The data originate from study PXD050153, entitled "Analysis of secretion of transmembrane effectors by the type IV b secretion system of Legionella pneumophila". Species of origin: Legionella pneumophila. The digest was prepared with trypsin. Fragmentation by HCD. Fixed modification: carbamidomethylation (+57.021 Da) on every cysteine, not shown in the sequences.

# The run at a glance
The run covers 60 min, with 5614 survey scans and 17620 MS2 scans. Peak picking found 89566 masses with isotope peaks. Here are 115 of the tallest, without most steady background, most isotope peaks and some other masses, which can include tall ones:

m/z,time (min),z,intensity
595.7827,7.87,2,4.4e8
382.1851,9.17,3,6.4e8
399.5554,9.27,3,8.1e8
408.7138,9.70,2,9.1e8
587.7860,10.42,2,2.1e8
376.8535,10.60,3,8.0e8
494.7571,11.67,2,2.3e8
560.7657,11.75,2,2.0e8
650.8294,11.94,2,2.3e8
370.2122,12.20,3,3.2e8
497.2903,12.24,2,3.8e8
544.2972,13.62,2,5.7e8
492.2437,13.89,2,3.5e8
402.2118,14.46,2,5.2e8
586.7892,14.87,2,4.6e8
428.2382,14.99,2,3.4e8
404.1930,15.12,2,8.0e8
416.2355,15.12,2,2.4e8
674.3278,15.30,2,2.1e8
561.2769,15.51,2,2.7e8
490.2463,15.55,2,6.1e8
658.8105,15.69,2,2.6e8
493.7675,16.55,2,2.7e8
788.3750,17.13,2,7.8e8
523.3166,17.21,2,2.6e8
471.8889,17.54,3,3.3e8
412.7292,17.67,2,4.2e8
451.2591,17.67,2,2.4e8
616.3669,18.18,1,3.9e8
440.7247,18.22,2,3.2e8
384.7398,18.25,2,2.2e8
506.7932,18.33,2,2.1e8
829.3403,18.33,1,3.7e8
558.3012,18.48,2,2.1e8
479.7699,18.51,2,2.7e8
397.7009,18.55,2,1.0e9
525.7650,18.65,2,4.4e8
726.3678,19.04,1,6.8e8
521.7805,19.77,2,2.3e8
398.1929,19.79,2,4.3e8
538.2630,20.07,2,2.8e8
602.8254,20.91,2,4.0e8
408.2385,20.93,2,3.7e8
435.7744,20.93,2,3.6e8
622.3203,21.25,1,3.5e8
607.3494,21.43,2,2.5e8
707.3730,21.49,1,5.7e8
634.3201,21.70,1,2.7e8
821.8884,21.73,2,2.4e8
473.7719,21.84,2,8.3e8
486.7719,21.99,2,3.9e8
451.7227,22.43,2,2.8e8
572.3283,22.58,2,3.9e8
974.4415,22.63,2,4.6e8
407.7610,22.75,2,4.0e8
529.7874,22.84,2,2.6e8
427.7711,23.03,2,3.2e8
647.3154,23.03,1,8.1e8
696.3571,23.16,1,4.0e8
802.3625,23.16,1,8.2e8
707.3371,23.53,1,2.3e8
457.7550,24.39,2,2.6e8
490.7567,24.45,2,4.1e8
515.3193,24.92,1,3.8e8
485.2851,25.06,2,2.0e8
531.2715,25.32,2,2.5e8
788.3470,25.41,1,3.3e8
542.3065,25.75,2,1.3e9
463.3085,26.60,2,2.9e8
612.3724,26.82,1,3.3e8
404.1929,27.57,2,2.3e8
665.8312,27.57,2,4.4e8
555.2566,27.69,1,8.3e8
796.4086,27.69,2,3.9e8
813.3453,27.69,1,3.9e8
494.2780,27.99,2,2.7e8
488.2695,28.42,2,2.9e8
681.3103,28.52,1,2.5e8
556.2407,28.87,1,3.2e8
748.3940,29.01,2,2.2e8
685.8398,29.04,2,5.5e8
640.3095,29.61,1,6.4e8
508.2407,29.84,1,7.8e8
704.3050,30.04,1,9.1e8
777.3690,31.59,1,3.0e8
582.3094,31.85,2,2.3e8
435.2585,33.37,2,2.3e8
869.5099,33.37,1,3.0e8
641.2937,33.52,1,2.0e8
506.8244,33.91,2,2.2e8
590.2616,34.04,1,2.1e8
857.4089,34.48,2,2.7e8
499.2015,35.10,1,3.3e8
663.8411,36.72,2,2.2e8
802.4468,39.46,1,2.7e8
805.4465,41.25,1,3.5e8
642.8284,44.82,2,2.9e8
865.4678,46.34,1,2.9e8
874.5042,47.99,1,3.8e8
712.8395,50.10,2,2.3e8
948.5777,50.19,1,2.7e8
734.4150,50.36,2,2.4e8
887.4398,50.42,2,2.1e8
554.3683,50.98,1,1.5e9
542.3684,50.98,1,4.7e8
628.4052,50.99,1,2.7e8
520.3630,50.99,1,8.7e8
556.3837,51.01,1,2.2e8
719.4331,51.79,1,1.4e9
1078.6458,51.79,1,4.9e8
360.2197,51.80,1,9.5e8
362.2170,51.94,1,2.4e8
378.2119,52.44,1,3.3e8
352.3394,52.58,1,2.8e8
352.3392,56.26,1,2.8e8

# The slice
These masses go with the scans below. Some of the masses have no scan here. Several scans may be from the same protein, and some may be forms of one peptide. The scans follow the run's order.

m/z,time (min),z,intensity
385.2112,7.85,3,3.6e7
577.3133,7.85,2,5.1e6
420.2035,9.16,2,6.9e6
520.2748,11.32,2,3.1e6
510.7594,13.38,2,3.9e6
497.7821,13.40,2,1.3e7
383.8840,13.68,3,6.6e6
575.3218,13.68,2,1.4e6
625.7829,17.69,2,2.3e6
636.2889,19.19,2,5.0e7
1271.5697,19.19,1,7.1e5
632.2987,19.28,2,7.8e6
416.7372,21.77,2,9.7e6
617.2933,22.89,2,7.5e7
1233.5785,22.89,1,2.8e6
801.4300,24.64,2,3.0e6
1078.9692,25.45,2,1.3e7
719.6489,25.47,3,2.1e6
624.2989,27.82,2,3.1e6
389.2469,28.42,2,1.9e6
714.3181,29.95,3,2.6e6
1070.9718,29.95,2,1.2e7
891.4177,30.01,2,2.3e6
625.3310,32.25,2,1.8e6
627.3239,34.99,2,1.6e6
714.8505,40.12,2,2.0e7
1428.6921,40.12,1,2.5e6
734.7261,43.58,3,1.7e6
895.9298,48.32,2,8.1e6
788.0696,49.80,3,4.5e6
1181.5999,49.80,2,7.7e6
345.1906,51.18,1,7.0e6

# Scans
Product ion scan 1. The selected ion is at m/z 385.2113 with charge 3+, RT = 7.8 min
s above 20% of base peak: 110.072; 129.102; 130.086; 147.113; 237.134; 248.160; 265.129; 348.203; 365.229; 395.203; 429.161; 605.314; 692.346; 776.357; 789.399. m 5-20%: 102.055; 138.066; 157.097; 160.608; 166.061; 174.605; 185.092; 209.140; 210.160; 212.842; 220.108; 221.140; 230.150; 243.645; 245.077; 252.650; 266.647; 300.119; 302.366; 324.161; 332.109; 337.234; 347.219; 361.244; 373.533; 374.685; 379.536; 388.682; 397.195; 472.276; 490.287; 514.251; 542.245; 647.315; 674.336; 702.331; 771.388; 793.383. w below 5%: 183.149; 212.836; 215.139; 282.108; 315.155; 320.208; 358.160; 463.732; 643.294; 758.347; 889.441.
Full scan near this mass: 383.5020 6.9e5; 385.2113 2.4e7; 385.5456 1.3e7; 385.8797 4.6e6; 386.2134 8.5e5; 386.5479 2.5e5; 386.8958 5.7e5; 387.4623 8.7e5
Explained peaks: y1 = 147.113, y2 = 248.160, y3 = 361.244, y4 = 490.287, y5 = 605.314, y6 = 692.346, y7 = 789.399, y7^2 = 395.203, y8^2 = 463.732, b3 = 365.229, b7 = 793.383, b7^2 = 397.195, y1-H2O = 129.102, y1-NH3 = 130.086, y2-H2O = 230.150, y4-H2O = 472.276, y4-NH3^2 = 237.134, y6-H2O = 674.336, y7-H2O = 771.388, b2-H2O = 210.160, b3-H2O = 347.219, b3-NH3 = 348.203, b3-NH3^2 = 174.605, b5-NH3^2 = 266.647, b6-NH3 = 647.315, b6-NH3^2 = 324.161, b7-NH3 = 776.357, b7-NH3^2 = 388.682, b8-NH3 = 889.441, a3 = 337.234, prec-NH3^3 = 379.536, PS-CO internal = 157.097, PS internal = 185.092, IT internal = 215.139, DE internal = 245.077, PSD-H2O internal = 282.108, PSD internal = 300.119, SDE internal = 332.109, DEI internal = 358.160, PSDE internal = 429.161, PSDEI internal = 542.245, PSDEIT internal = 643.294, Imm-E = 102.055, Imm-H = 110.072
Suggested sequence: KVHPSDEITK - secure
From: Porin family protein (JBJ86_13455, A0AAN5T1Q9)

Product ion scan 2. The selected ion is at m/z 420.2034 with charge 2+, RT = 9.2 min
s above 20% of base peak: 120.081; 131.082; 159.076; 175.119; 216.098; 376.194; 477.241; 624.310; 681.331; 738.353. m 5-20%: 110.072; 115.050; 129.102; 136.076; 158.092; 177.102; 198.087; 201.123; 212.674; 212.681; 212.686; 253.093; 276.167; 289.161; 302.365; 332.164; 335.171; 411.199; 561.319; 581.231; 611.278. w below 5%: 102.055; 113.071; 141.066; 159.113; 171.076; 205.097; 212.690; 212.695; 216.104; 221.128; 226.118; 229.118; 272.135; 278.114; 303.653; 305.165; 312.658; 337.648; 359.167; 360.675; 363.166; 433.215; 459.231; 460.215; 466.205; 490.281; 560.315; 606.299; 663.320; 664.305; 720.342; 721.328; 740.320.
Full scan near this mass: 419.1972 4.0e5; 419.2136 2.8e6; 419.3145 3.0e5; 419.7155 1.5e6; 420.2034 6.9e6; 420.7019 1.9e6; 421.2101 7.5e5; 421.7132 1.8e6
Explained peaks: y1 = 175.119, y2 = 289.161, y3 = 376.194, y4 = 477.241, y5 = 624.310, y5^2 = 312.658, y6 = 681.331, y7 = 738.353, b2 = 159.076, b3 = 216.098, b4 = 363.166, y1-NH3 = 158.092, y2-NH3 = 272.135, y3-NH3 = 359.167, y4-H2O = 459.231, y4-NH3 = 460.215, y5-H2O = 606.299, y5-H2O^2 = 303.653, y6-H2O = 663.320, y6-NH3 = 664.305, y6-H2O^2 = 332.164, y7-H2O = 720.342, y7-NH3 = 721.328, y7-H2O^2 = 360.675, b2-H2O = 141.066, b3-H2O = 198.087, a2 = 131.082, a4 = 335.171, prec-H2O^2 = 411.199, GG internal = 115.050, GF-CO internal = 177.102, GF internal = 205.097, Imm-F = 120.081
Suggested sequence: TGGFTSNR - secure
From: Cytochrome c type biogenesis protein CycH (JBK99_10270, A0A128KZU2)

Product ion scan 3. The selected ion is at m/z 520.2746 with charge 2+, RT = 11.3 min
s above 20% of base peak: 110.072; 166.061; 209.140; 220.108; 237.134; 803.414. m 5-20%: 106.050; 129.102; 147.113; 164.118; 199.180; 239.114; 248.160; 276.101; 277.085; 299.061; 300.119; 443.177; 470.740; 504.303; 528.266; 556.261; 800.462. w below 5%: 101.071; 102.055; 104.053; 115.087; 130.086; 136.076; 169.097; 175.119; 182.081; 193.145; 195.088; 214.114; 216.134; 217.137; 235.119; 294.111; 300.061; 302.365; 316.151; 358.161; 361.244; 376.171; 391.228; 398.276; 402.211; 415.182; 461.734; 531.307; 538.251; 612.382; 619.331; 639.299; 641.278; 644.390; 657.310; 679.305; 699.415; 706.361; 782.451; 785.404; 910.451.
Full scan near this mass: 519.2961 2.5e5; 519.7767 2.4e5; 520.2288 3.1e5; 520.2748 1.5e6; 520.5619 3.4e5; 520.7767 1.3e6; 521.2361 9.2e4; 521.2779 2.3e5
Against scan 1, this peptide measures about 114.08 Da lighter. The peaks in common include scan 1's y1, y2 and y3. Shifted by that mass: scan 1's b7 to 679.305 (b6 here).
Explained peaks: y1 = 147.113, y2 = 248.160, y3 = 361.244, y4 = 504.303, y5 = 619.331, y6 = 706.361, y7 = 803.414, y7^2 = 402.211, y8^2 = 470.740, b2 = 237.134, b6 = 679.305, y1-H2O = 129.102, y1-NH3 = 130.086, y7-H2O = 785.404, y8-H2O^2 = 461.734, a2 = 209.140, HP internal = 235.119, PSD internal = 300.119, PSDE(me) internal = 443.177, PSDE(me)I internal = 556.261, PSDE(me)IT internal = 657.310, Imm-H = 110.072
Suggested sequence: VHPSDE(me)ITK - probable
From: Porin family protein (JBJ86_13455, A0AAN5T1Q9)

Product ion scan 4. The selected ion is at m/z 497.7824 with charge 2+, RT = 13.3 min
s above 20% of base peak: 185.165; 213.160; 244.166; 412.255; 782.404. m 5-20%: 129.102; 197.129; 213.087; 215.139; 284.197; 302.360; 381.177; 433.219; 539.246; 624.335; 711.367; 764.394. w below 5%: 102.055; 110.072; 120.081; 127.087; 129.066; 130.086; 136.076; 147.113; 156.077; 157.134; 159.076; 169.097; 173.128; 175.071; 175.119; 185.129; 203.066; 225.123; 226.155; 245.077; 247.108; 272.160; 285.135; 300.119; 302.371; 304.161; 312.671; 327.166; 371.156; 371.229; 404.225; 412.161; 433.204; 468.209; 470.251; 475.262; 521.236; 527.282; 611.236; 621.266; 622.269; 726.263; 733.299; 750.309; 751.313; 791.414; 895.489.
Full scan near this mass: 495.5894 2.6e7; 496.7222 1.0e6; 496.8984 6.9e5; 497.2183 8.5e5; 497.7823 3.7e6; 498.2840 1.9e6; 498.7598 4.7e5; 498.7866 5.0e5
Explained peaks: y1 = 147.113, y2 = 244.166, y4 = 412.255, y5 = 527.282, y6 = 624.335, y6^2 = 312.671, y7 = 711.367, y8 = 782.404, y9 = 895.489, b2 = 213.160, b3 = 284.197, b4 = 371.229, y1-H2O = 129.102, y1-NH3 = 130.086, y2-H2O = 226.155, y6-NH3^2 = 304.161, y8-H2O = 764.394, a2 = 185.165, IA-CO internal = 157.134, AS internal = 159.076, PA internal = 169.097, IA internal = 185.129, PN(deam) internal = 213.087, IAS internal = 272.160, SPN(deam) internal = 300.119, ASPN(deam) internal = 371.156, PN(deam)PA internal = 381.177
Suggested sequence: VIASPN(deam)PAPK - secure
From: Cytochrome c type biogenesis protein CycH (JBK99_10270, A0A128KZU2)

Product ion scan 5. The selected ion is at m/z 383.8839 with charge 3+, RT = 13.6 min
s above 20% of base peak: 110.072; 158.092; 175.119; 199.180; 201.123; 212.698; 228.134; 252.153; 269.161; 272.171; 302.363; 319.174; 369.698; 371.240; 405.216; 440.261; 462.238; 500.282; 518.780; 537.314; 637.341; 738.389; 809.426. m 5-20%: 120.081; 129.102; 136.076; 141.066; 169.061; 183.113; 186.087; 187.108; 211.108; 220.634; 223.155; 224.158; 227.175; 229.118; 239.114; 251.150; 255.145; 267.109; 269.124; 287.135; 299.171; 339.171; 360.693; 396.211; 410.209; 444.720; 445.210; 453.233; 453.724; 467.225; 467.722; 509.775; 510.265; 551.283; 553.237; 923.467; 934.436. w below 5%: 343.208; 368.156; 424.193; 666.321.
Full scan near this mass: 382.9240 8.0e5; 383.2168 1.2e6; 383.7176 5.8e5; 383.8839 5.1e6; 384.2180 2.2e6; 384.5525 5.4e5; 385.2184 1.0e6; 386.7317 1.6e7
Explained peaks: y1 = 175.119, y2 = 272.171, y3 = 371.240, y4 = 500.282, y5 = 637.341, y5^2 = 319.174, y6 = 738.389, y6^2 = 369.698, y7 = 809.426, y7^2 = 405.216, y8 = 923.467, y8^2 = 462.238, y9^2 = 518.780, b2 = 227.175, y1-NH3 = 158.092, y2-NH3 = 255.145, y6-H2O^2 = 360.693, y7-H2O^2 = 396.211, y8-H2O^2 = 453.233, y8-NH3^2 = 453.724, y9-H2O^2 = 509.775, y9-NH3^2 = 510.265, a2 = 199.180, NA internal = 186.087, EV-CO internal = 201.123, EV-H2O internal = 211.108, LN internal = 228.134, EV internal = 229.118, TH internal = 239.114, HE internal = 267.109, NAT-H2O internal = 269.124, NAT internal = 287.135, LNA internal = 299.171, THE internal = 368.156, NATH internal = 424.193, THEV internal = 467.225, Imm-H = 110.072
Suggested sequence: ILNATHEVPR - secure
From: Threonylcarbamoyl-AMP synthase (JBJ86_01445, A0A2S6F8U8)

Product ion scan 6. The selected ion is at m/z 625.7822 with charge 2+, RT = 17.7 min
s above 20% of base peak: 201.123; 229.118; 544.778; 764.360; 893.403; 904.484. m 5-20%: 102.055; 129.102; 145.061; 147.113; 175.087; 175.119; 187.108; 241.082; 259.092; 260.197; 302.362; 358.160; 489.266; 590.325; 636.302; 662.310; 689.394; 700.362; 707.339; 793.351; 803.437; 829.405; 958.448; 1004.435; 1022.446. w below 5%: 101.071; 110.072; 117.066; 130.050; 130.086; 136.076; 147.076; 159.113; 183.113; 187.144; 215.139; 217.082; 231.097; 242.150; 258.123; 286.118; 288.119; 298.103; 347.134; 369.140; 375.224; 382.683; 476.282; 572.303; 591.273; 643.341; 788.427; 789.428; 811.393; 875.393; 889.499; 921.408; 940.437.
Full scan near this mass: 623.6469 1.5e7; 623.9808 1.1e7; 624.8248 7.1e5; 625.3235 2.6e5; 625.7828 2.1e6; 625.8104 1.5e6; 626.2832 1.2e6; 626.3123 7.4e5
Explained peaks: y1 = 147.113, y2 = 260.197, y3 = 375.224, y4 = 489.266, y5 = 636.302, y6 = 707.339, y7 = 764.360, y7^2 = 382.683, y8 = 893.403, y9 = 1022.446, b2 = 229.118, b3 = 358.160, y1-H2O = 129.102, y1-NH3 = 130.086, y5-CH4SO = 572.303, y6-CH4SO = 643.341, y7-CH4SO = 700.362, y8-CH4SO = 829.405, y8-H2O = 875.393, y9-CH4SO = 958.448, y9-H2O = 1004.435, a2 = 201.123, EE-CO internal = 231.097, EE-H2O internal = 241.082, EE internal = 259.092, Imm-E = 102.055
Suggested sequence: N(deam)LEEGAM(ox)NDLK - secure
From: Cytochrome c type biogenesis protein CycH (JBK99_10270, A0A128KZU2)

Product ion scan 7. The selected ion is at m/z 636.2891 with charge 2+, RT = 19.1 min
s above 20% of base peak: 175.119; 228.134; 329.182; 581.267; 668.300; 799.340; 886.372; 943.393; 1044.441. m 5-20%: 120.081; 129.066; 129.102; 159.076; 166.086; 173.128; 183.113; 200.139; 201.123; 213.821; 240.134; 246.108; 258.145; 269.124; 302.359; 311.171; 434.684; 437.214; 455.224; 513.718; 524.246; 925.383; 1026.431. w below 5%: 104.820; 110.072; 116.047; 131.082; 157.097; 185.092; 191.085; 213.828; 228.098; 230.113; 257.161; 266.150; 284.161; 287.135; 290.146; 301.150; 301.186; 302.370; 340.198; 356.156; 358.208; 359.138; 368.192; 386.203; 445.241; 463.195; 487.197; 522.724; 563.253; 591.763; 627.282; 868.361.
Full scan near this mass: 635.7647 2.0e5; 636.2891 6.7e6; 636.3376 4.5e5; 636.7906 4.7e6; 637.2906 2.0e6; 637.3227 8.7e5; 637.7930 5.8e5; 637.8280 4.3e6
Explained peaks: y1 = 175.119, y2 = 290.146, y3 = 437.214, y4 = 524.246, y5 = 581.267, y6 = 668.300, y7 = 799.340, y8 = 886.372, y9 = 943.393, y10 = 1044.441, y10^2 = 522.724, b2 = 129.066, b3 = 228.134, b4 = 329.182, b5 = 386.203, y5-H2O = 563.253, y8-H2O = 868.361, y8-H2O^2 = 434.684, y9-H2O = 925.383, y9-H2O^2 = 463.195, y10-H2O = 1026.431, y10-H2O^2 = 513.718, y12-H2O^2 = 591.763, b4-H2O = 311.171, b5-H2O = 368.192, b6-H2O = 455.224, a3 = 200.139, a4 = 301.186, a5 = 358.208, prec-H2O^2 = 627.282, GV-CO internal = 129.102, TG-CO internal = 131.082, GV internal = 157.097, TG internal = 159.076, VT-CO internal = 173.128, VT-H2O internal = 183.113, VT internal = 201.123, TGS-H2O internal = 228.098, GVT-H2O internal = 240.134, TGS internal = 246.108, GVT internal = 258.145, Imm-F = 120.081
Suggested sequence: AGVTGSMSGSFDR - secure
From: Cytochrome c type biogenesis protein CycH (JBK99_10270, A0A128KZU2)

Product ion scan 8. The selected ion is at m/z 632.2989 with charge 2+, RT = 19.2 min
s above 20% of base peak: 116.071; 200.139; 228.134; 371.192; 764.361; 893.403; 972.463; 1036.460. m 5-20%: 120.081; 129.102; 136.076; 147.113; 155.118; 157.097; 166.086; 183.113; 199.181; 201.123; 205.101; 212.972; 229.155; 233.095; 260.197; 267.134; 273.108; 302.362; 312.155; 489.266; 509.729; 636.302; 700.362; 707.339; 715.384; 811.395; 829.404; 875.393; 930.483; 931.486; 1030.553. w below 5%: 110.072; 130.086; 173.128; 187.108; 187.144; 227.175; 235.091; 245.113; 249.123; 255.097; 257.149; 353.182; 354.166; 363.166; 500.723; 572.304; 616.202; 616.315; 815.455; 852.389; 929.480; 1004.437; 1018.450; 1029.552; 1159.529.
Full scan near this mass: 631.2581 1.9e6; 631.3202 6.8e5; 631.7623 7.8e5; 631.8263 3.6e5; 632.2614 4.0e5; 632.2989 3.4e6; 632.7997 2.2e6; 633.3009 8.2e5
Compared with scan 6, this peptide measures about 13.03 Da heavier. The peaks in common include scan 6's y1, y2, y4, y5, y6, y7 and y8. Moved by the same mass: that scan's b3 to 371.192.
Explained peaks: y1 = 147.113, y2 = 260.197, y4 = 489.266, y5 = 636.302, y6 = 707.339, y7 = 764.361, y8 = 893.403, y9 = 1036.460, b2 = 228.134, b3 = 371.192, y1-H2O = 129.102, y1-NH3 = 130.086, y5-CH4SO = 572.304, y7-CH4SO = 700.362, y8-CH4SO = 829.404, y8-H2O = 875.393, y9-CH4SO = 972.463, y9-H2O = 1018.450, y9-H2O^2 = 509.729, b3-H2O = 353.182, b3-NH3 = 354.166, a2 = 200.139, LE(me)-CO internal = 229.155, E(me)E-CO internal = 245.113, E(me)E-H2O internal = 255.097, LE(me) internal = 257.149, E(me)E internal = 273.108
Suggested sequence: NLE(me)EGAM(ox)NDLK - probable
From: Cytochrome c type biogenesis protein CycH (JBK99_10270, A0A128KZU2)

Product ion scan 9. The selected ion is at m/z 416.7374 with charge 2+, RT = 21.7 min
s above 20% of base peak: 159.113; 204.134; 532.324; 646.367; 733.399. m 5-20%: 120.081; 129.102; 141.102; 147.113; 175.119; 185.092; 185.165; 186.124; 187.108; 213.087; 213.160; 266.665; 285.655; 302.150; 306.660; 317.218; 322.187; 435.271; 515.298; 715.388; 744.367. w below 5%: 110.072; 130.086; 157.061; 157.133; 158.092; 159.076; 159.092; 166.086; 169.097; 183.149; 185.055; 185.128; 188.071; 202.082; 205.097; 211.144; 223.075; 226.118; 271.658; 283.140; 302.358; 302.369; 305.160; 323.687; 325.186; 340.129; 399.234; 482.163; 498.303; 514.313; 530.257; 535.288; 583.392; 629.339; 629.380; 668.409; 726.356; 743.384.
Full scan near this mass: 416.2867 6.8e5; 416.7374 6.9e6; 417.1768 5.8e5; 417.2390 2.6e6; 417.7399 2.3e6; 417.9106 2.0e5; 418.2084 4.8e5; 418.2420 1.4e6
Explained peaks: y1 = 175.119, y2 = 322.187, y3 = 435.271, y4 = 532.324, y4^2 = 266.665, y5 = 646.367, y5^2 = 323.687, y6 = 733.399, b2 = 187.108, y1-NH3 = 158.092, y2-NH3 = 305.160, y4-H2O = 514.313, y4-NH3 = 515.298, y5-NH3 = 629.339, y6-H2O = 715.388, b2-H2O = 169.097, b3-H2O = 283.140, a2 = 159.113, PI-CO internal = 183.149, SN internal = 202.082, PI internal = 211.144, NPI internal = 325.186, Imm-F = 120.081
Suggested sequence: VSNPIFR - secure
From: Threonylcarbamoyl-AMP synthase (JBJ86_01445, A0A2S6F8U8)

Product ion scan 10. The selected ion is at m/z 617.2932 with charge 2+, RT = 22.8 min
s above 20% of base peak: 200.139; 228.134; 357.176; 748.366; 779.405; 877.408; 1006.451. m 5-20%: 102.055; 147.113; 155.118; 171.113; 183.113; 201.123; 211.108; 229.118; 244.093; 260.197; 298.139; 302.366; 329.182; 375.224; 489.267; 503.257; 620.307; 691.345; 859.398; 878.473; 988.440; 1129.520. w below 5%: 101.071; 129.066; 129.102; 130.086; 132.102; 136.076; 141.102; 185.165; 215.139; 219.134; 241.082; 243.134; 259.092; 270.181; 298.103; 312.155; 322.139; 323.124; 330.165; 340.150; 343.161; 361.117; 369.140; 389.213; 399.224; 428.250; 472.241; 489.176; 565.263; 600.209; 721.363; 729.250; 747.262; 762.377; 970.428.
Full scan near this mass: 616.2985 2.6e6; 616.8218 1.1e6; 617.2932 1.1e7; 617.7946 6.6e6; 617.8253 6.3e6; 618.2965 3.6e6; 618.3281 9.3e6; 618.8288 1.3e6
Compared with scan 6, this peptide measures about 16.98 Da lighter. Recurring here: that scan's y1, y2, y3 and y4.
Explained peaks: y1 = 147.113, y2 = 260.197, y3 = 375.224, y4 = 489.267, y5 = 620.307, y6 = 691.345, y7 = 748.366, y8 = 877.408, y9 = 1006.451, b2 = 228.134, b3 = 357.176, y1-H2O = 129.102, y1-NH3 = 130.086, y4-NH3 = 472.241, y8-H2O = 859.398, y9-H2O = 988.440, b2-NH3 = 211.108, b3-NH3 = 340.150, a2 = 200.139, a3 = 329.182, GA-CO internal = 101.071, GA internal = 129.066, DL-CO internal = 201.123, LE-CO internal = 215.139, DL internal = 229.118, EE-H2O internal = 241.082, LE internal = 243.134, EE internal = 259.092, NDL internal = 343.161, MND internal = 361.117, Imm-E = 102.055
Suggested sequence: NLEEGAMNDLK - secure
From: Cytochrome c type biogenesis protein CycH (JBK99_10270, A0A128KZU2)

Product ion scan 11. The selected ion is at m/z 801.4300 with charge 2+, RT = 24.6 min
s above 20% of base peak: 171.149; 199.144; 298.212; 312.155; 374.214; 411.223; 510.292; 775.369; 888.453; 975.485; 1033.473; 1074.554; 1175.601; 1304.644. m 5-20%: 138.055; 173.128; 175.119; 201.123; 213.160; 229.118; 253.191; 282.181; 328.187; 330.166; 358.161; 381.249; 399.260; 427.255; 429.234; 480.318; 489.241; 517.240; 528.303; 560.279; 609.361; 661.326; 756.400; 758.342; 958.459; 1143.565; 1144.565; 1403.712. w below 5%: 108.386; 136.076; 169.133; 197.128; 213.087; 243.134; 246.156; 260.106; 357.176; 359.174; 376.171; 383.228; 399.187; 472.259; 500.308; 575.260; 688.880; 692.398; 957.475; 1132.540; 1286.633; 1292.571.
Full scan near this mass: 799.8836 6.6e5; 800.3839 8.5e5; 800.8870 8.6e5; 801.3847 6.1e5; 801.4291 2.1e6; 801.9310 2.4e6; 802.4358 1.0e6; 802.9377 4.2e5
Explained peaks: y1 = 175.119, y2 = 246.156, y3 = 374.214, y4 = 489.241, y5 = 560.279, y6 = 661.326, y7 = 775.369, y8 = 888.453, y9 = 975.485, y10 = 1074.554, y11 = 1175.601, y12 = 1304.644, y13 = 1403.712, b2 = 199.144, b3 = 298.212, b4 = 427.255, b5 = 528.303, y7-NH3 = 758.342, y9-H2O = 957.475, y9-NH3 = 958.459, y12-H2O = 1286.633, b5-H2O = 510.292, b6-H2O = 609.361, a2 = 171.149, a4 = 399.260, a5 = 500.308, TV-CO internal = 173.128, TV internal = 201.123, VE internal = 229.118, VET-H2O internal = 312.155, VVE internal = 328.187, VET internal = 330.166, VVET internal = 429.234
Suggested sequence: VVVETVSINTADQAR - secure
From: Lpg2628 family Dot/Icm T4SS effector (JBJ86_00625, A0AAN5SZQ9)
Apparently also in the isolation window: VLVCVPCGSTQVER (2+, m/z 802.40): b2 = 213.160, b4 = 472.259, y9 = 1033.473, y10 = 1132.540, y11 = 1292.571

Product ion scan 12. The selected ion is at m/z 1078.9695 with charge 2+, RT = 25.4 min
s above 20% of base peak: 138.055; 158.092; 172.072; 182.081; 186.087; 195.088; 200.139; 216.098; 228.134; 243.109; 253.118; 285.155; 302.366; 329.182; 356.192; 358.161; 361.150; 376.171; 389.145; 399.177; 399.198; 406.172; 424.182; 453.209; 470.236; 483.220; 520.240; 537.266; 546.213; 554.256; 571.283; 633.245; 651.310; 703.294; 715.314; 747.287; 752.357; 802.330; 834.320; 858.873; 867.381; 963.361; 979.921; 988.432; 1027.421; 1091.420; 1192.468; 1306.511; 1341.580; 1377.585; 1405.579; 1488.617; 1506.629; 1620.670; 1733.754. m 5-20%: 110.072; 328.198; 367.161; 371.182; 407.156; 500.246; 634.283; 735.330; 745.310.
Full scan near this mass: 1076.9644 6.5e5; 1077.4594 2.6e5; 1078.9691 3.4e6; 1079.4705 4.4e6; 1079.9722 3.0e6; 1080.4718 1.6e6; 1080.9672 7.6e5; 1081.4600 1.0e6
Explained peaks: y1 = 182.081, y2 = 253.118, y3 = 367.161, y4 = 424.182, y5 = 537.266, y6 = 651.310, y7 = 752.357, b2 = 195.088, b4 = 399.177, b5 = 546.213, b6 = 633.245, b8 = 747.287, b9 = 834.320, b10 = 963.361, b11 = 1091.420, b12 = 1192.468, b13 = 1306.511, b14 = 1405.579, b14^2 = 703.294, b15 = 1506.629, b16 = 1620.670, b17 = 1733.754, b17^2 = 867.381, b20^2 = 988.432, y4-H2O = 406.172, y4-NH3 = 407.156, y5-NH3 = 520.240, y6-NH3 = 634.283, y7-NH3 = 735.330, b11-CH4SO = 1027.421, b14-CH4SO = 1341.580, b15-H2O = 1488.617, b15-NH3^2 = 745.310, b16-NH3^2 = 802.330, b17-NH3^2 = 858.873, b20-NH3^2 = 979.921, a4 = 371.182, a14 = 1377.585, NA-CO internal = 158.092, GN internal = 172.072, NA internal = 186.087, NL-CO internal = 200.139, TN internal = 216.098, NL internal = 228.134, GNA internal = 243.109, NLG internal = 285.155, TNL internal = 329.182, LGNA internal = 356.192, NLGN internal = 399.198, Imm-H = 110.072
Suggested sequence: HGGFM(ox)SGGSEQTNVTNLGNAY - secure
From: Cytochrome c type biogenesis protein CycH (JBK99_10270, A0A128KZU2)

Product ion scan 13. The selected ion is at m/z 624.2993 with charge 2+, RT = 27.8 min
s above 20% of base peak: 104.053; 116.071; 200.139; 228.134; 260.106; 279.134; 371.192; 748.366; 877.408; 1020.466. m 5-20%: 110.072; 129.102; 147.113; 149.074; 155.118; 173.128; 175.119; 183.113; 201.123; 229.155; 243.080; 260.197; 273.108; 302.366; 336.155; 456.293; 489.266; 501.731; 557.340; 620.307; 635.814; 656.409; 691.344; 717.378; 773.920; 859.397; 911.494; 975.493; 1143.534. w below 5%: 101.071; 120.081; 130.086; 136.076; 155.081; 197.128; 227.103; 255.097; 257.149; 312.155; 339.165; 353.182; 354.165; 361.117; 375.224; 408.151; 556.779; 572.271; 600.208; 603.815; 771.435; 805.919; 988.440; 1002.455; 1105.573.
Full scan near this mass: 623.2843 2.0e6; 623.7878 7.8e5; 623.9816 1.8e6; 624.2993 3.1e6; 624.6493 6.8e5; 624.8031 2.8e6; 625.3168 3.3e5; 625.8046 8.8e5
Against scan 10, this peptide measures about 14.01 Da heavier. The peaks in common include that scan's y1, y2, y3, y4, y5, y6, y7 and y8. Moved by the same mass: that scan's b3 to 371.192, y9 to 1020.466.
Explained peaks: y1 = 147.113, y2 = 260.197, y3 = 375.224, y4 = 489.266, y5 = 620.307, y6 = 691.344, y7 = 748.366, y8 = 877.408, y9 = 1020.466, b2 = 228.134, b3 = 371.192, y1-H2O = 129.102, y1-NH3 = 130.086, y8-H2O = 859.397, y9-H2O = 1002.455, y9-H2O^2 = 501.731, b3-H2O = 353.182, b3-NH3 = 354.165, a2 = 200.139, LE(me)-CO internal = 229.155, E(me)E-H2O internal = 255.097, LE(me) internal = 257.149, GAM internal = 260.106, E(me)E internal = 273.108, MND internal = 361.117, Imm-M = 104.053
Suggested sequence: NLE(me)EGAMNDLK - probable
From: Cytochrome c type biogenesis protein CycH (JBK99_10270, A0A128KZU2)

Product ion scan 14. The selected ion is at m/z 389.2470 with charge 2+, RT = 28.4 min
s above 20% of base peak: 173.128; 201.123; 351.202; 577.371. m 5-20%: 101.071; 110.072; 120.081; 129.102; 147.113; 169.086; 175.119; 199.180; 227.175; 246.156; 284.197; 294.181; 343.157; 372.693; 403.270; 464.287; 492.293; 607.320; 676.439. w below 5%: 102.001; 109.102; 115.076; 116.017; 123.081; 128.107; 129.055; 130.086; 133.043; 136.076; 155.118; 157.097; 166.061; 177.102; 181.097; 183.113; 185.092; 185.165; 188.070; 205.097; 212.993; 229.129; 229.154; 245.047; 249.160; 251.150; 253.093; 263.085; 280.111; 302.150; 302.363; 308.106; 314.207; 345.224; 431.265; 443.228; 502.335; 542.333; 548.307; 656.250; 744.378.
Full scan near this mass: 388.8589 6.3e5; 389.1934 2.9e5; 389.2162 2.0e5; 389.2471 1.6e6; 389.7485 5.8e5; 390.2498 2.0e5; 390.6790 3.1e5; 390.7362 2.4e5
Explained peaks: y1 = 147.113, y2 = 294.181, y3 = 351.202, y4 = 464.287, y5 = 577.371, y6 = 676.439, b2 = 201.123, b3 = 314.207, y1-H2O = 129.102, y1-NH3 = 130.086, b2-H2O = 183.113, a2 = 173.128, GF-CO internal = 177.102, LI-CO internal = 199.180, GF internal = 205.097, LI internal = 227.175, LIG internal = 284.197, LIGF internal = 431.265, Imm-F = 120.081
Suggested sequence: TVLIGFK - secure
From: Porin family protein (JBJ86_13455, A0AAN5T1Q9)

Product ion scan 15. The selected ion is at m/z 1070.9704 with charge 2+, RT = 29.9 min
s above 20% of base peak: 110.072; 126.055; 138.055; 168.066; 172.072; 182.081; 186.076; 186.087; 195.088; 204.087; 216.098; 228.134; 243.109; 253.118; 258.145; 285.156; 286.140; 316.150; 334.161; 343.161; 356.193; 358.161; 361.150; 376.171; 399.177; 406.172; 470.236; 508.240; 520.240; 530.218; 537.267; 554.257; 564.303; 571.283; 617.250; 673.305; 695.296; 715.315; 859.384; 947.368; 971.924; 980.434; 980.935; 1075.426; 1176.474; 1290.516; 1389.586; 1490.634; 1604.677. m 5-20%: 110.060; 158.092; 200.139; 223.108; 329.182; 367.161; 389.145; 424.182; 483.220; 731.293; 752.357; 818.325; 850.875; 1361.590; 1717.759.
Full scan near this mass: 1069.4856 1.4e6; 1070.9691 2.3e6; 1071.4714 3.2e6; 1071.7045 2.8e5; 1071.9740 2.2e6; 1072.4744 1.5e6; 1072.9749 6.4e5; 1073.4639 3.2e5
Relative to scan 12, this peptide measures about 16.00 Da lighter. Shared peaks include that scan's b2, b4, y1, y2, y3, y4, y5 and y7. Moved by the same mass: scan 12's b5 to 530.218, b6 to 617.250, b8 to 731.293, b9 to 818.325, b10 to 947.368.
Explained peaks: y1 = 182.081, y2 = 253.118, y3 = 367.161, y4 = 424.182, y5 = 537.267, y7 = 752.357, b2 = 195.088, b4 = 399.177, b5 = 530.218, b6 = 617.250, b8 = 731.293, b9 = 818.325, b10 = 947.368, b11 = 1075.426, b12 = 1176.474, b13 = 1290.516, b14 = 1389.586, b14^2 = 695.296, b15 = 1490.634, b16 = 1604.677, b17 = 1717.759, b17^2 = 859.384, b20^2 = 980.434, y4-H2O = 406.172, y5-NH3 = 520.240, b17-NH3^2 = 850.875, b20-NH3^2 = 971.924, a14 = 1361.590, GNA internal = 243.109, NLG internal = 285.156, TNL internal = 329.182, LGNA internal = 356.193, Imm-H = 110.072, b20^2+i = 980.935
Suggested sequence: HGGFMSGGSEQTNVTNLGNAY - secure
From: Cytochrome c type biogenesis protein CycH (JBK99_10270, A0A128KZU2)

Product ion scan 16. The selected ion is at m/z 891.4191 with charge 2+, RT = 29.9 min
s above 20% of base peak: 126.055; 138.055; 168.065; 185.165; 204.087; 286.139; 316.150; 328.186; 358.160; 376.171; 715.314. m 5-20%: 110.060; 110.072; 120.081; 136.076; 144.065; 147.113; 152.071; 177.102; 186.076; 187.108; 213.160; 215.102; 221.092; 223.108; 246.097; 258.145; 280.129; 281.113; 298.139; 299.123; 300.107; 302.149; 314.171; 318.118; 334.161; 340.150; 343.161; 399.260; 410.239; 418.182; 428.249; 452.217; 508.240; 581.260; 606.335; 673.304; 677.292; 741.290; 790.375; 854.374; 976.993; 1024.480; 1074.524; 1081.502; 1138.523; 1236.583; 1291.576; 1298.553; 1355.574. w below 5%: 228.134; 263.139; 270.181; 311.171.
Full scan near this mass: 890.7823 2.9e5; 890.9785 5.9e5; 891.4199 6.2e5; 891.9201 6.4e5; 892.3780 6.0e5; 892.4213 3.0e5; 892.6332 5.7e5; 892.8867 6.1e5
Explained peaks: y1 = 147.113, y4 = 452.217, y5 = 581.260, y6 = 741.290, y7 = 854.374, y9 = 1024.480, y10 = 1081.502, y11 = 1138.523, y12 = 1298.553, y13 = 1355.574, b2 = 213.160, b3 = 328.186, y6-CH4SO = 677.292, y7-CH4SO = 790.375, y11-CH4SO = 1074.524, y13-CH4SO = 1291.576, a2 = 185.165, GGI internal = 228.134
Suggested sequence: VLDVGCGGGILCESM(ox)AK - secure
From: Ubiquinone biosynthesis O-methyltransferase (ubiG, Q5ZUU3)

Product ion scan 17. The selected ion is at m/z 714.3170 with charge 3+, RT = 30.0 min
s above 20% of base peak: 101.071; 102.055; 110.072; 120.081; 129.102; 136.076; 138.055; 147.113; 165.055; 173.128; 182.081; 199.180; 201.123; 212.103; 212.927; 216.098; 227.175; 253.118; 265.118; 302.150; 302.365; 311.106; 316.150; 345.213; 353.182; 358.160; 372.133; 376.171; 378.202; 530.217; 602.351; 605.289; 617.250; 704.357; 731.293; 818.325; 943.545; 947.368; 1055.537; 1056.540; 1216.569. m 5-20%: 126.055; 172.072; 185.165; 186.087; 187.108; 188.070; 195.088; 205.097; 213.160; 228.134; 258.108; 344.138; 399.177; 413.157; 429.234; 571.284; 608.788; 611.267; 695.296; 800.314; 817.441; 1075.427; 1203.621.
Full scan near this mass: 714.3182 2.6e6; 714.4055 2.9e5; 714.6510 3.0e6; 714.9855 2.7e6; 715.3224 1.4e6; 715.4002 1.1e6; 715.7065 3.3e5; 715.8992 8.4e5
The same neutral mass as scan 15, in a different charge state and at about the same time. The peaks in common include that scan's b6, b8, b9, b10, b11, b14^2, y1 and y2.
Explained peaks: y1 = 182.081, y2 = 253.118, b2 = 195.088, b4 = 399.177, b5 = 530.217, b6 = 617.250, b8 = 731.293, b9 = 818.325, b10 = 947.368, b11 = 1075.427, b14^2 = 695.296, b9-H2O = 800.314, Imm-Q = 101.071, Imm-E = 102.055, Imm-H = 110.072, Imm-F = 120.081, Imm-Y = 136.076
Suggested sequence: HGGFMSGGSEQTNVTNLGNAY - secure
From: Cytochrome c type biogenesis protein CycH (JBK99_10270, A0A128KZU2)

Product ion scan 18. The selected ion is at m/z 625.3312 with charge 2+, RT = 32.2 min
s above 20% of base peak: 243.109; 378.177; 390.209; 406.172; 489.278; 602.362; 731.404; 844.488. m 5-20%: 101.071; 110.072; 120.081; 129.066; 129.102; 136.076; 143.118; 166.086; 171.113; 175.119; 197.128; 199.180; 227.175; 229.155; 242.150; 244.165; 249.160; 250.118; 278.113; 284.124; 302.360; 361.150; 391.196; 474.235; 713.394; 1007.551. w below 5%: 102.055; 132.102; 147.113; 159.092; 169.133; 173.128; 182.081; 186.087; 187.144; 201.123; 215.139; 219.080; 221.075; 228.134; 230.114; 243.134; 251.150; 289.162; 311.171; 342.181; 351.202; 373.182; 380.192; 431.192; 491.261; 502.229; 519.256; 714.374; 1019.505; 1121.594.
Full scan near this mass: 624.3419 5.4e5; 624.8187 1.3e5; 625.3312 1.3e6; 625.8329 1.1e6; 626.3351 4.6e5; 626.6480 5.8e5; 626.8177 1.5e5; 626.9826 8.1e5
Explained peaks: y1 = 175.119, y2 = 289.162, y3 = 390.209, y4 = 489.278, y5 = 602.362, y6 = 731.404, y7 = 844.488, y8 = 1007.551, y9 = 1121.594, b2 = 129.066, b3 = 243.109, b4 = 406.172, b5 = 519.256, y3-NH3 = 373.182, y6-H2O = 713.394, y6-NH3 = 714.374, b5-NH3 = 502.229, a2 = 101.071, a4 = 378.177, a5 = 491.261, VT-CO internal = 173.128, AN internal = 186.087, VT internal = 201.123, IQ(deam)-CO internal = 215.139, IQ(deam) internal = 243.134, NY-CO internal = 250.118, NY internal = 278.113, NYI internal = 391.196, Imm-Y = 136.076
Suggested sequence: GANYIQ(deam)LVTNR - secure
From: Cytochrome c type biogenesis protein CycH (JBK99_10270, A0A128KZU2)

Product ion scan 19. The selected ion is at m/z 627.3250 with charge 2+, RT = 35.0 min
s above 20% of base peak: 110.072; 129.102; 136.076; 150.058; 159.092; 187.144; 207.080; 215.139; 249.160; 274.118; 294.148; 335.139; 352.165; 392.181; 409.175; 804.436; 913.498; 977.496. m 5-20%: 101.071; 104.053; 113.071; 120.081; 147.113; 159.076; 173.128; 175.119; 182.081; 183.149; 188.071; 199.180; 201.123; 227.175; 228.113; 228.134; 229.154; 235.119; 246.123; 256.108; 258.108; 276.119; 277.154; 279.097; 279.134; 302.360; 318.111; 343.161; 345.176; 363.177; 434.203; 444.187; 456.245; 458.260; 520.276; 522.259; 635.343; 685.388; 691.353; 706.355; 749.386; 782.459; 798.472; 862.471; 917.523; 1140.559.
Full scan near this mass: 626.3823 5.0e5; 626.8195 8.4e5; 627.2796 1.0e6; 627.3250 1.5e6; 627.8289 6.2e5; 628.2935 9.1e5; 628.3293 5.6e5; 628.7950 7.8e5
Explained peaks: y1 = 147.113, y2 = 294.148, y3 = 409.175, y4 = 522.259, y5 = 635.343, y6 = 749.386, y7 = 862.471, y8 = 977.496, y9 = 1140.559, b2 = 277.154, b3 = 392.181, y1-H2O = 129.102, y3-CH4SO = 345.176, y4-CH4SO = 458.260, y6-CH4SO = 685.388, y7-CH4SO = 798.472, y8-CH4SO = 913.498, a2 = 249.160, DLN internal = 343.161, DLNL internal = 456.245, Imm-M = 104.053, Imm-Y = 136.076
Suggested sequence: LYDLNLIDM(ox)K - secure
From: Ubiquinone biosynthesis O-methyltransferase (ubiG, Q5ZUU3)

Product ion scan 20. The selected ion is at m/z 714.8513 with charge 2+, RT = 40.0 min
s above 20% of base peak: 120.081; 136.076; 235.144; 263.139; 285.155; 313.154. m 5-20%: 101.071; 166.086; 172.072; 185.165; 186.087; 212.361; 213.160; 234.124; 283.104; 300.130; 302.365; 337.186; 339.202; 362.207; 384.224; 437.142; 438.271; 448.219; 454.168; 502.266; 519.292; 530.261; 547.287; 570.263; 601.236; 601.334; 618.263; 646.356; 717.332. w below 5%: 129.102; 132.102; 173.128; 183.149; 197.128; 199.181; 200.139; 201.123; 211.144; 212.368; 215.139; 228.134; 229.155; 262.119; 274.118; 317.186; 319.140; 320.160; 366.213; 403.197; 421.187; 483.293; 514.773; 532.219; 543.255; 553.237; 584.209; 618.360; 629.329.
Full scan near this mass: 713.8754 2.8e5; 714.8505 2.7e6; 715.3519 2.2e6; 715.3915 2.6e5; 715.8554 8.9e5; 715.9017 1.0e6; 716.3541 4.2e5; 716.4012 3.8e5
Explained peaks: y1 = 166.086, y2 = 313.154, b2 = 263.139, b3 = 320.160, b4 = 448.219, b5 = 547.287, b6 = 646.356, b5-NH3 = 530.261, b6-NH3 = 629.329, a2 = 235.144, a5 = 519.292, a6 = 618.360, GN internal = 172.072, GQ internal = 186.087, QV-CO internal = 200.139, QV internal = 228.134, NF-CO internal = 234.124, NF internal = 262.119, VGQ internal = 285.155, GNQ internal = 300.130, GNF internal = 319.140, VGQV internal = 384.224, Imm-Q = 101.071, Imm-F = 120.081, Imm-Y = 136.076
Suggested sequence: YVGQVVGNQGNFF - secure
From: Cytochrome c type biogenesis protein CycH (JBK99_10270, A0A128KZU2)

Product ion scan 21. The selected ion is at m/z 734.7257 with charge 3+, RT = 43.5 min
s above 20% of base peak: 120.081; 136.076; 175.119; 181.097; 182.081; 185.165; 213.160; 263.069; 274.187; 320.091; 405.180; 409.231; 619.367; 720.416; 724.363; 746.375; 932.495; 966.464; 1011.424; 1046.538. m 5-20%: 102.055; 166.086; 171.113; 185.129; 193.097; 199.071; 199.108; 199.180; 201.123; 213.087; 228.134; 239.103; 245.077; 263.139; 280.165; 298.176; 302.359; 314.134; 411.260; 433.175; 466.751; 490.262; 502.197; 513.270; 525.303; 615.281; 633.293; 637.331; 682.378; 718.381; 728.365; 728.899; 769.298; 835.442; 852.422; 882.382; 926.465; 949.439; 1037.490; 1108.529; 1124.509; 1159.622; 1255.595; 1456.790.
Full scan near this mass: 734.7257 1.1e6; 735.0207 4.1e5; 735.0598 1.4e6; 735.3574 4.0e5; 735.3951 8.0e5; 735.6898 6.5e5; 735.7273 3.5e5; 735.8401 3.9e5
Explained peaks: y1 = 175.119, y3 = 409.231, y5 = 619.367, y6 = 720.416, y7 = 835.442, y8 = 932.495, y8^2 = 466.751, y9 = 1046.538, y10 = 1159.622, y13 = 1456.790, y13^2 = 728.899, b2 = 263.069, b3 = 320.091, b4 = 433.175, b6 = 633.293, b7 = 746.375, b2-CH4SO = 199.071, b5-H2O = 502.197, b6-H2O = 615.281, b7-CH4SO = 682.378, b7-H2O = 728.365, b9-H2O = 926.465, a4 = 405.180, a7 = 718.381, GI internal = 171.113, PT-H2O internal = 181.097, VL-CO internal = 185.165, PT internal = 199.108, IS internal = 201.123, PD internal = 213.087, VL internal = 213.160, LN internal = 228.134, PTV-H2O internal = 280.165, PTV internal = 298.176, PDT internal = 314.134, SLLP internal = 411.260, PTVLN internal = 525.303
Suggested sequence: M(ox)DGISLLPTVLNPDTPLPHR - secure
From: Sulfatase-like hydrolase/transferase (JBJ86_15525, A0AAN5T2Z3)

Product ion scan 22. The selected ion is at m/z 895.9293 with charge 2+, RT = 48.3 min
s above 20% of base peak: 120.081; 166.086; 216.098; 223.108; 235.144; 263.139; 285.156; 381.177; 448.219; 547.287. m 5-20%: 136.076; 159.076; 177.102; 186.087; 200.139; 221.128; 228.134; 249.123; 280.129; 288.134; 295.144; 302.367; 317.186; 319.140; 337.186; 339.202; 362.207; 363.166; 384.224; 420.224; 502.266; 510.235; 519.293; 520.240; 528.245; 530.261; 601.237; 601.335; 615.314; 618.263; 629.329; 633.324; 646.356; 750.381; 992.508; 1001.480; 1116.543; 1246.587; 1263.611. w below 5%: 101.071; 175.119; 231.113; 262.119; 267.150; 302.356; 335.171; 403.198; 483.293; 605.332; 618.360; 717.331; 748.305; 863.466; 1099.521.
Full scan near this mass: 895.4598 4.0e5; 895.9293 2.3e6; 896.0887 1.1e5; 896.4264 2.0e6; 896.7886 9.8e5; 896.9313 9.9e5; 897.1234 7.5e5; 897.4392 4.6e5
Against scan 20, the neutral mass is about 362.16 Da heavier. The peaks in common include scan 20's b2, b4, b5, b6 and y1.
Explained peaks: y1 = 166.086, y2 = 223.108, y3 = 280.129, y4 = 381.177, y5 = 528.245, b2 = 263.139, b4 = 448.219, b5 = 547.287, b6 = 646.356, b11 = 1116.543, b12 = 1263.611, y3-H2O = 262.119, y4-H2O = 363.166, y5-H2O = 510.235, b5-NH3 = 530.261, b6-NH3 = 629.329, b11-NH3 = 1099.521, b12-NH3 = 1246.587, a2 = 235.144, a4 = 420.224, a5 = 519.293, a6 = 618.360, TG internal = 159.076, GQ internal = 186.087, QV-CO internal = 200.139, TGG internal = 216.098, FT-CO internal = 221.128, QV internal = 228.134, FT-H2O internal = 231.113, FT internal = 249.123, FF-CO internal = 267.150, VGQ internal = 285.156, FF internal = 295.144, GNF internal = 319.140, VGQV internal = 384.224, Imm-Q = 101.071, Imm-F = 120.081, Imm-Y = 136.076
Suggested sequence: YVGQVVGNQGNFFTGGF - secure
From: Cytochrome c type biogenesis protein CycH (JBK99_10270, A0A128KZU2)

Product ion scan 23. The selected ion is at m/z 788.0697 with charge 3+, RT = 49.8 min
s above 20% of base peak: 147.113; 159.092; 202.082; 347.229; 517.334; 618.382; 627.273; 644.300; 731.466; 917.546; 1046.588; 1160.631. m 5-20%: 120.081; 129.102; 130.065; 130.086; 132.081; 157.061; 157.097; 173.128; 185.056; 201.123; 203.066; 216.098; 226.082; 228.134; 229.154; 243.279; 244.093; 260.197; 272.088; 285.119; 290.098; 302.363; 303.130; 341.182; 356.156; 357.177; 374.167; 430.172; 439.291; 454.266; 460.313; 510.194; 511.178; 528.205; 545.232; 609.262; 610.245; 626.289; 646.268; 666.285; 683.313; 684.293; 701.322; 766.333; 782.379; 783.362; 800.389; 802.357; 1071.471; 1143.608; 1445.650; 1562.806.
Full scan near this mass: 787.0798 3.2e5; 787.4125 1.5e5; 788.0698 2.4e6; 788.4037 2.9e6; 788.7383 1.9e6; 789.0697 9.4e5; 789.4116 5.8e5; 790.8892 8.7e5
Explained peaks: y1 = 147.113, y2 = 260.197, y3 = 347.229, y4 = 460.313, y5 = 517.334, y6 = 618.382, y7 = 731.466, y8 = 917.546, y9 = 1046.588, y10 = 1160.631, y14 = 1562.806, b2 = 202.082, b3 = 303.130, b4 = 374.167, b6 = 545.232, b7 = 644.300, b8 = 701.322, b9 = 800.389, b15 = 1445.650, y1-H2O = 129.102, y1-NH3 = 130.086, y10-NH3 = 1143.608, b2-NH3 = 185.056, b3-H2O = 285.119, b4-H2O = 356.156, b6-NH3 = 528.205, b7-H2O = 626.289, b7-NH3 = 627.273, b8-H2O = 683.313, b8-NH3 = 684.293, b9-NH3 = 783.362, b12-H2O = 1071.471, VG internal = 157.097, SL-CO internal = 173.128, SL internal = 201.123, SD internal = 203.066, NT internal = 216.098, NE-H2O internal = 226.082, LN internal = 228.134, NE internal = 244.093, SDS-H2O internal = 272.088, SDS internal = 290.098, LNE internal = 357.177, NEW internal = 430.172, Imm-W = 159.092
Suggested sequence: SNTAGNVGVSDSLNEWLTGISIK - secure
From: Porin family protein (JBJ86_13455, A0AAN5T1Q9)

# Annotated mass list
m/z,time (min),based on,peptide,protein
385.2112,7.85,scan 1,KVHPSDEITK,Porin family protein (A0AAN5T1Q9)
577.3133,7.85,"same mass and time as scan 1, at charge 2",KVHPSDEITK,Porin family protein (A0AAN5T1Q9)
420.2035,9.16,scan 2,TGGFTSNR,Cytochrome c type biogenesis protein CycH (A0A128KZU2)
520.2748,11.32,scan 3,VHPSDE(me)ITK,Porin family protein (A0AAN5T1Q9)
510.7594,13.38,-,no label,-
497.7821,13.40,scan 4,VIASPN(deam)PAPK,Cytochrome c type biogenesis protein CycH (A0A128KZU2)
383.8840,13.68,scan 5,ILNATHEVPR,Threonylcarbamoyl-AMP synthase (A0A2S6F8U8)
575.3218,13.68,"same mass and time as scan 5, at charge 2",ILNATHEVPR,Threonylcarbamoyl-AMP synthase (A0A2S6F8U8)
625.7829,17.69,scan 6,N(deam)LEEGAM(ox)NDLK,Cytochrome c type biogenesis protein CycH (A0A128KZU2)
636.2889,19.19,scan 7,AGVTGSMSGSFDR,Cytochrome c type biogenesis protein CycH (A0A128KZU2)
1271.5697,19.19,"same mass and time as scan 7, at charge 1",AGVTGSMSGSFDR,Cytochrome c type biogenesis protein CycH (A0A128KZU2)
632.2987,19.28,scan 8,NLE(me)EGAM(ox)NDLK,Cytochrome c type biogenesis protein CycH (A0A128KZU2)
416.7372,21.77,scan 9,VSNPIFR,Threonylcarbamoyl-AMP synthase (A0A2S6F8U8)
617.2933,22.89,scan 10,NLEEGAMNDLK,Cytochrome c type biogenesis protein CycH (A0A128KZU2)
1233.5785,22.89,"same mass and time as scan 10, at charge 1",NLEEGAMNDLK,Cytochrome c type biogenesis protein CycH (A0A128KZU2)
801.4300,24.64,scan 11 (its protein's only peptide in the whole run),VVVETVSINTADQAR,Lpg2628 family Dot/Icm T4SS effector (A0AAN5SZQ9) (rests on one peptide)
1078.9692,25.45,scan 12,HGGFM(ox)SGGSEQTNVTNLGNAY,Cytochrome c type biogenesis protein CycH (A0A128KZU2)
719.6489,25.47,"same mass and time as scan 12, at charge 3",HGGFM(ox)SGGSEQTNVTNLGNAY,Cytochrome c type biogenesis protein CycH (A0A128KZU2)
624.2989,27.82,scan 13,NLE(me)EGAMNDLK,Cytochrome c type biogenesis protein CycH (A0A128KZU2)
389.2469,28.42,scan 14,TVLIGFK,Porin family protein (A0AAN5T1Q9)
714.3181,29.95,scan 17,HGGFMSGGSEQTNVTNLGNAY,Cytochrome c type biogenesis protein CycH (A0A128KZU2)
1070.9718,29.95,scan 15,HGGFMSGGSEQTNVTNLGNAY,Cytochrome c type biogenesis protein CycH (A0A128KZU2)
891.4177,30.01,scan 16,VLDVGCGGGILCESM(ox)AK,ubiG
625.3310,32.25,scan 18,GANYIQ(deam)LVTNR,Cytochrome c type biogenesis protein CycH (A0A128KZU2)
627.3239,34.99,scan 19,LYDLNLIDM(ox)K,ubiG
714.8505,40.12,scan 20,YVGQVVGNQGNFF,Cytochrome c type biogenesis protein CycH (A0A128KZU2)
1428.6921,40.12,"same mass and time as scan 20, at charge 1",YVGQVVGNQGNFF,Cytochrome c type biogenesis protein CycH (A0A128KZU2)
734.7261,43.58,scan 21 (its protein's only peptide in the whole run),M(ox)DGISLLPTVLNPDTPLPHR,Sulfatase-like hydrolase/transferase (A0AAN5T2Z3) (rests on one peptide)
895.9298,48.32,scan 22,YVGQVVGNQGNFFTGGF,Cytochrome c type biogenesis protein CycH (A0A128KZU2)
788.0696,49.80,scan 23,SNTAGNVGVSDSLNEWLTGISIK,Porin family protein (A0AAN5T1Q9)
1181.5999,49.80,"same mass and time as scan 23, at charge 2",SNTAGNVGVSDSLNEWLTGISIK,Porin family protein (A0AAN5T1Q9)
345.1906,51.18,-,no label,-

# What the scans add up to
- Scans 1, 3, 14 and 23: 4 peptides of Porin family protein (JBJ86_13455, A0AAN5T1Q9). These scans cover residues 146-168 and 216-231 of its 233 residues.
- Scans 2, 4, 6, 7, 8, 10, 12, 13, 15, 17, 18, 20 and 22: 8 peptides of Cytochrome c type biogenesis protein CycH (JBK99_10270, A0A128KZU2). These scans cover residues 29-38, 42-73 and 80-124 of its 134 residues.
- Scans 5 and 9: 2 peptides of Threonylcarbamoyl-AMP synthase (JBJ86_01445, A0A2S6F8U8). These scans cover residues 96-102 and 115-124 of its 221 residues.
- Scans 16 and 19: 2 peptides of Ubiquinone biosynthesis O-methyltransferase (ubiG, Q5ZUU3). These scans cover residues 55-71 and 195-204 of its 230 residues.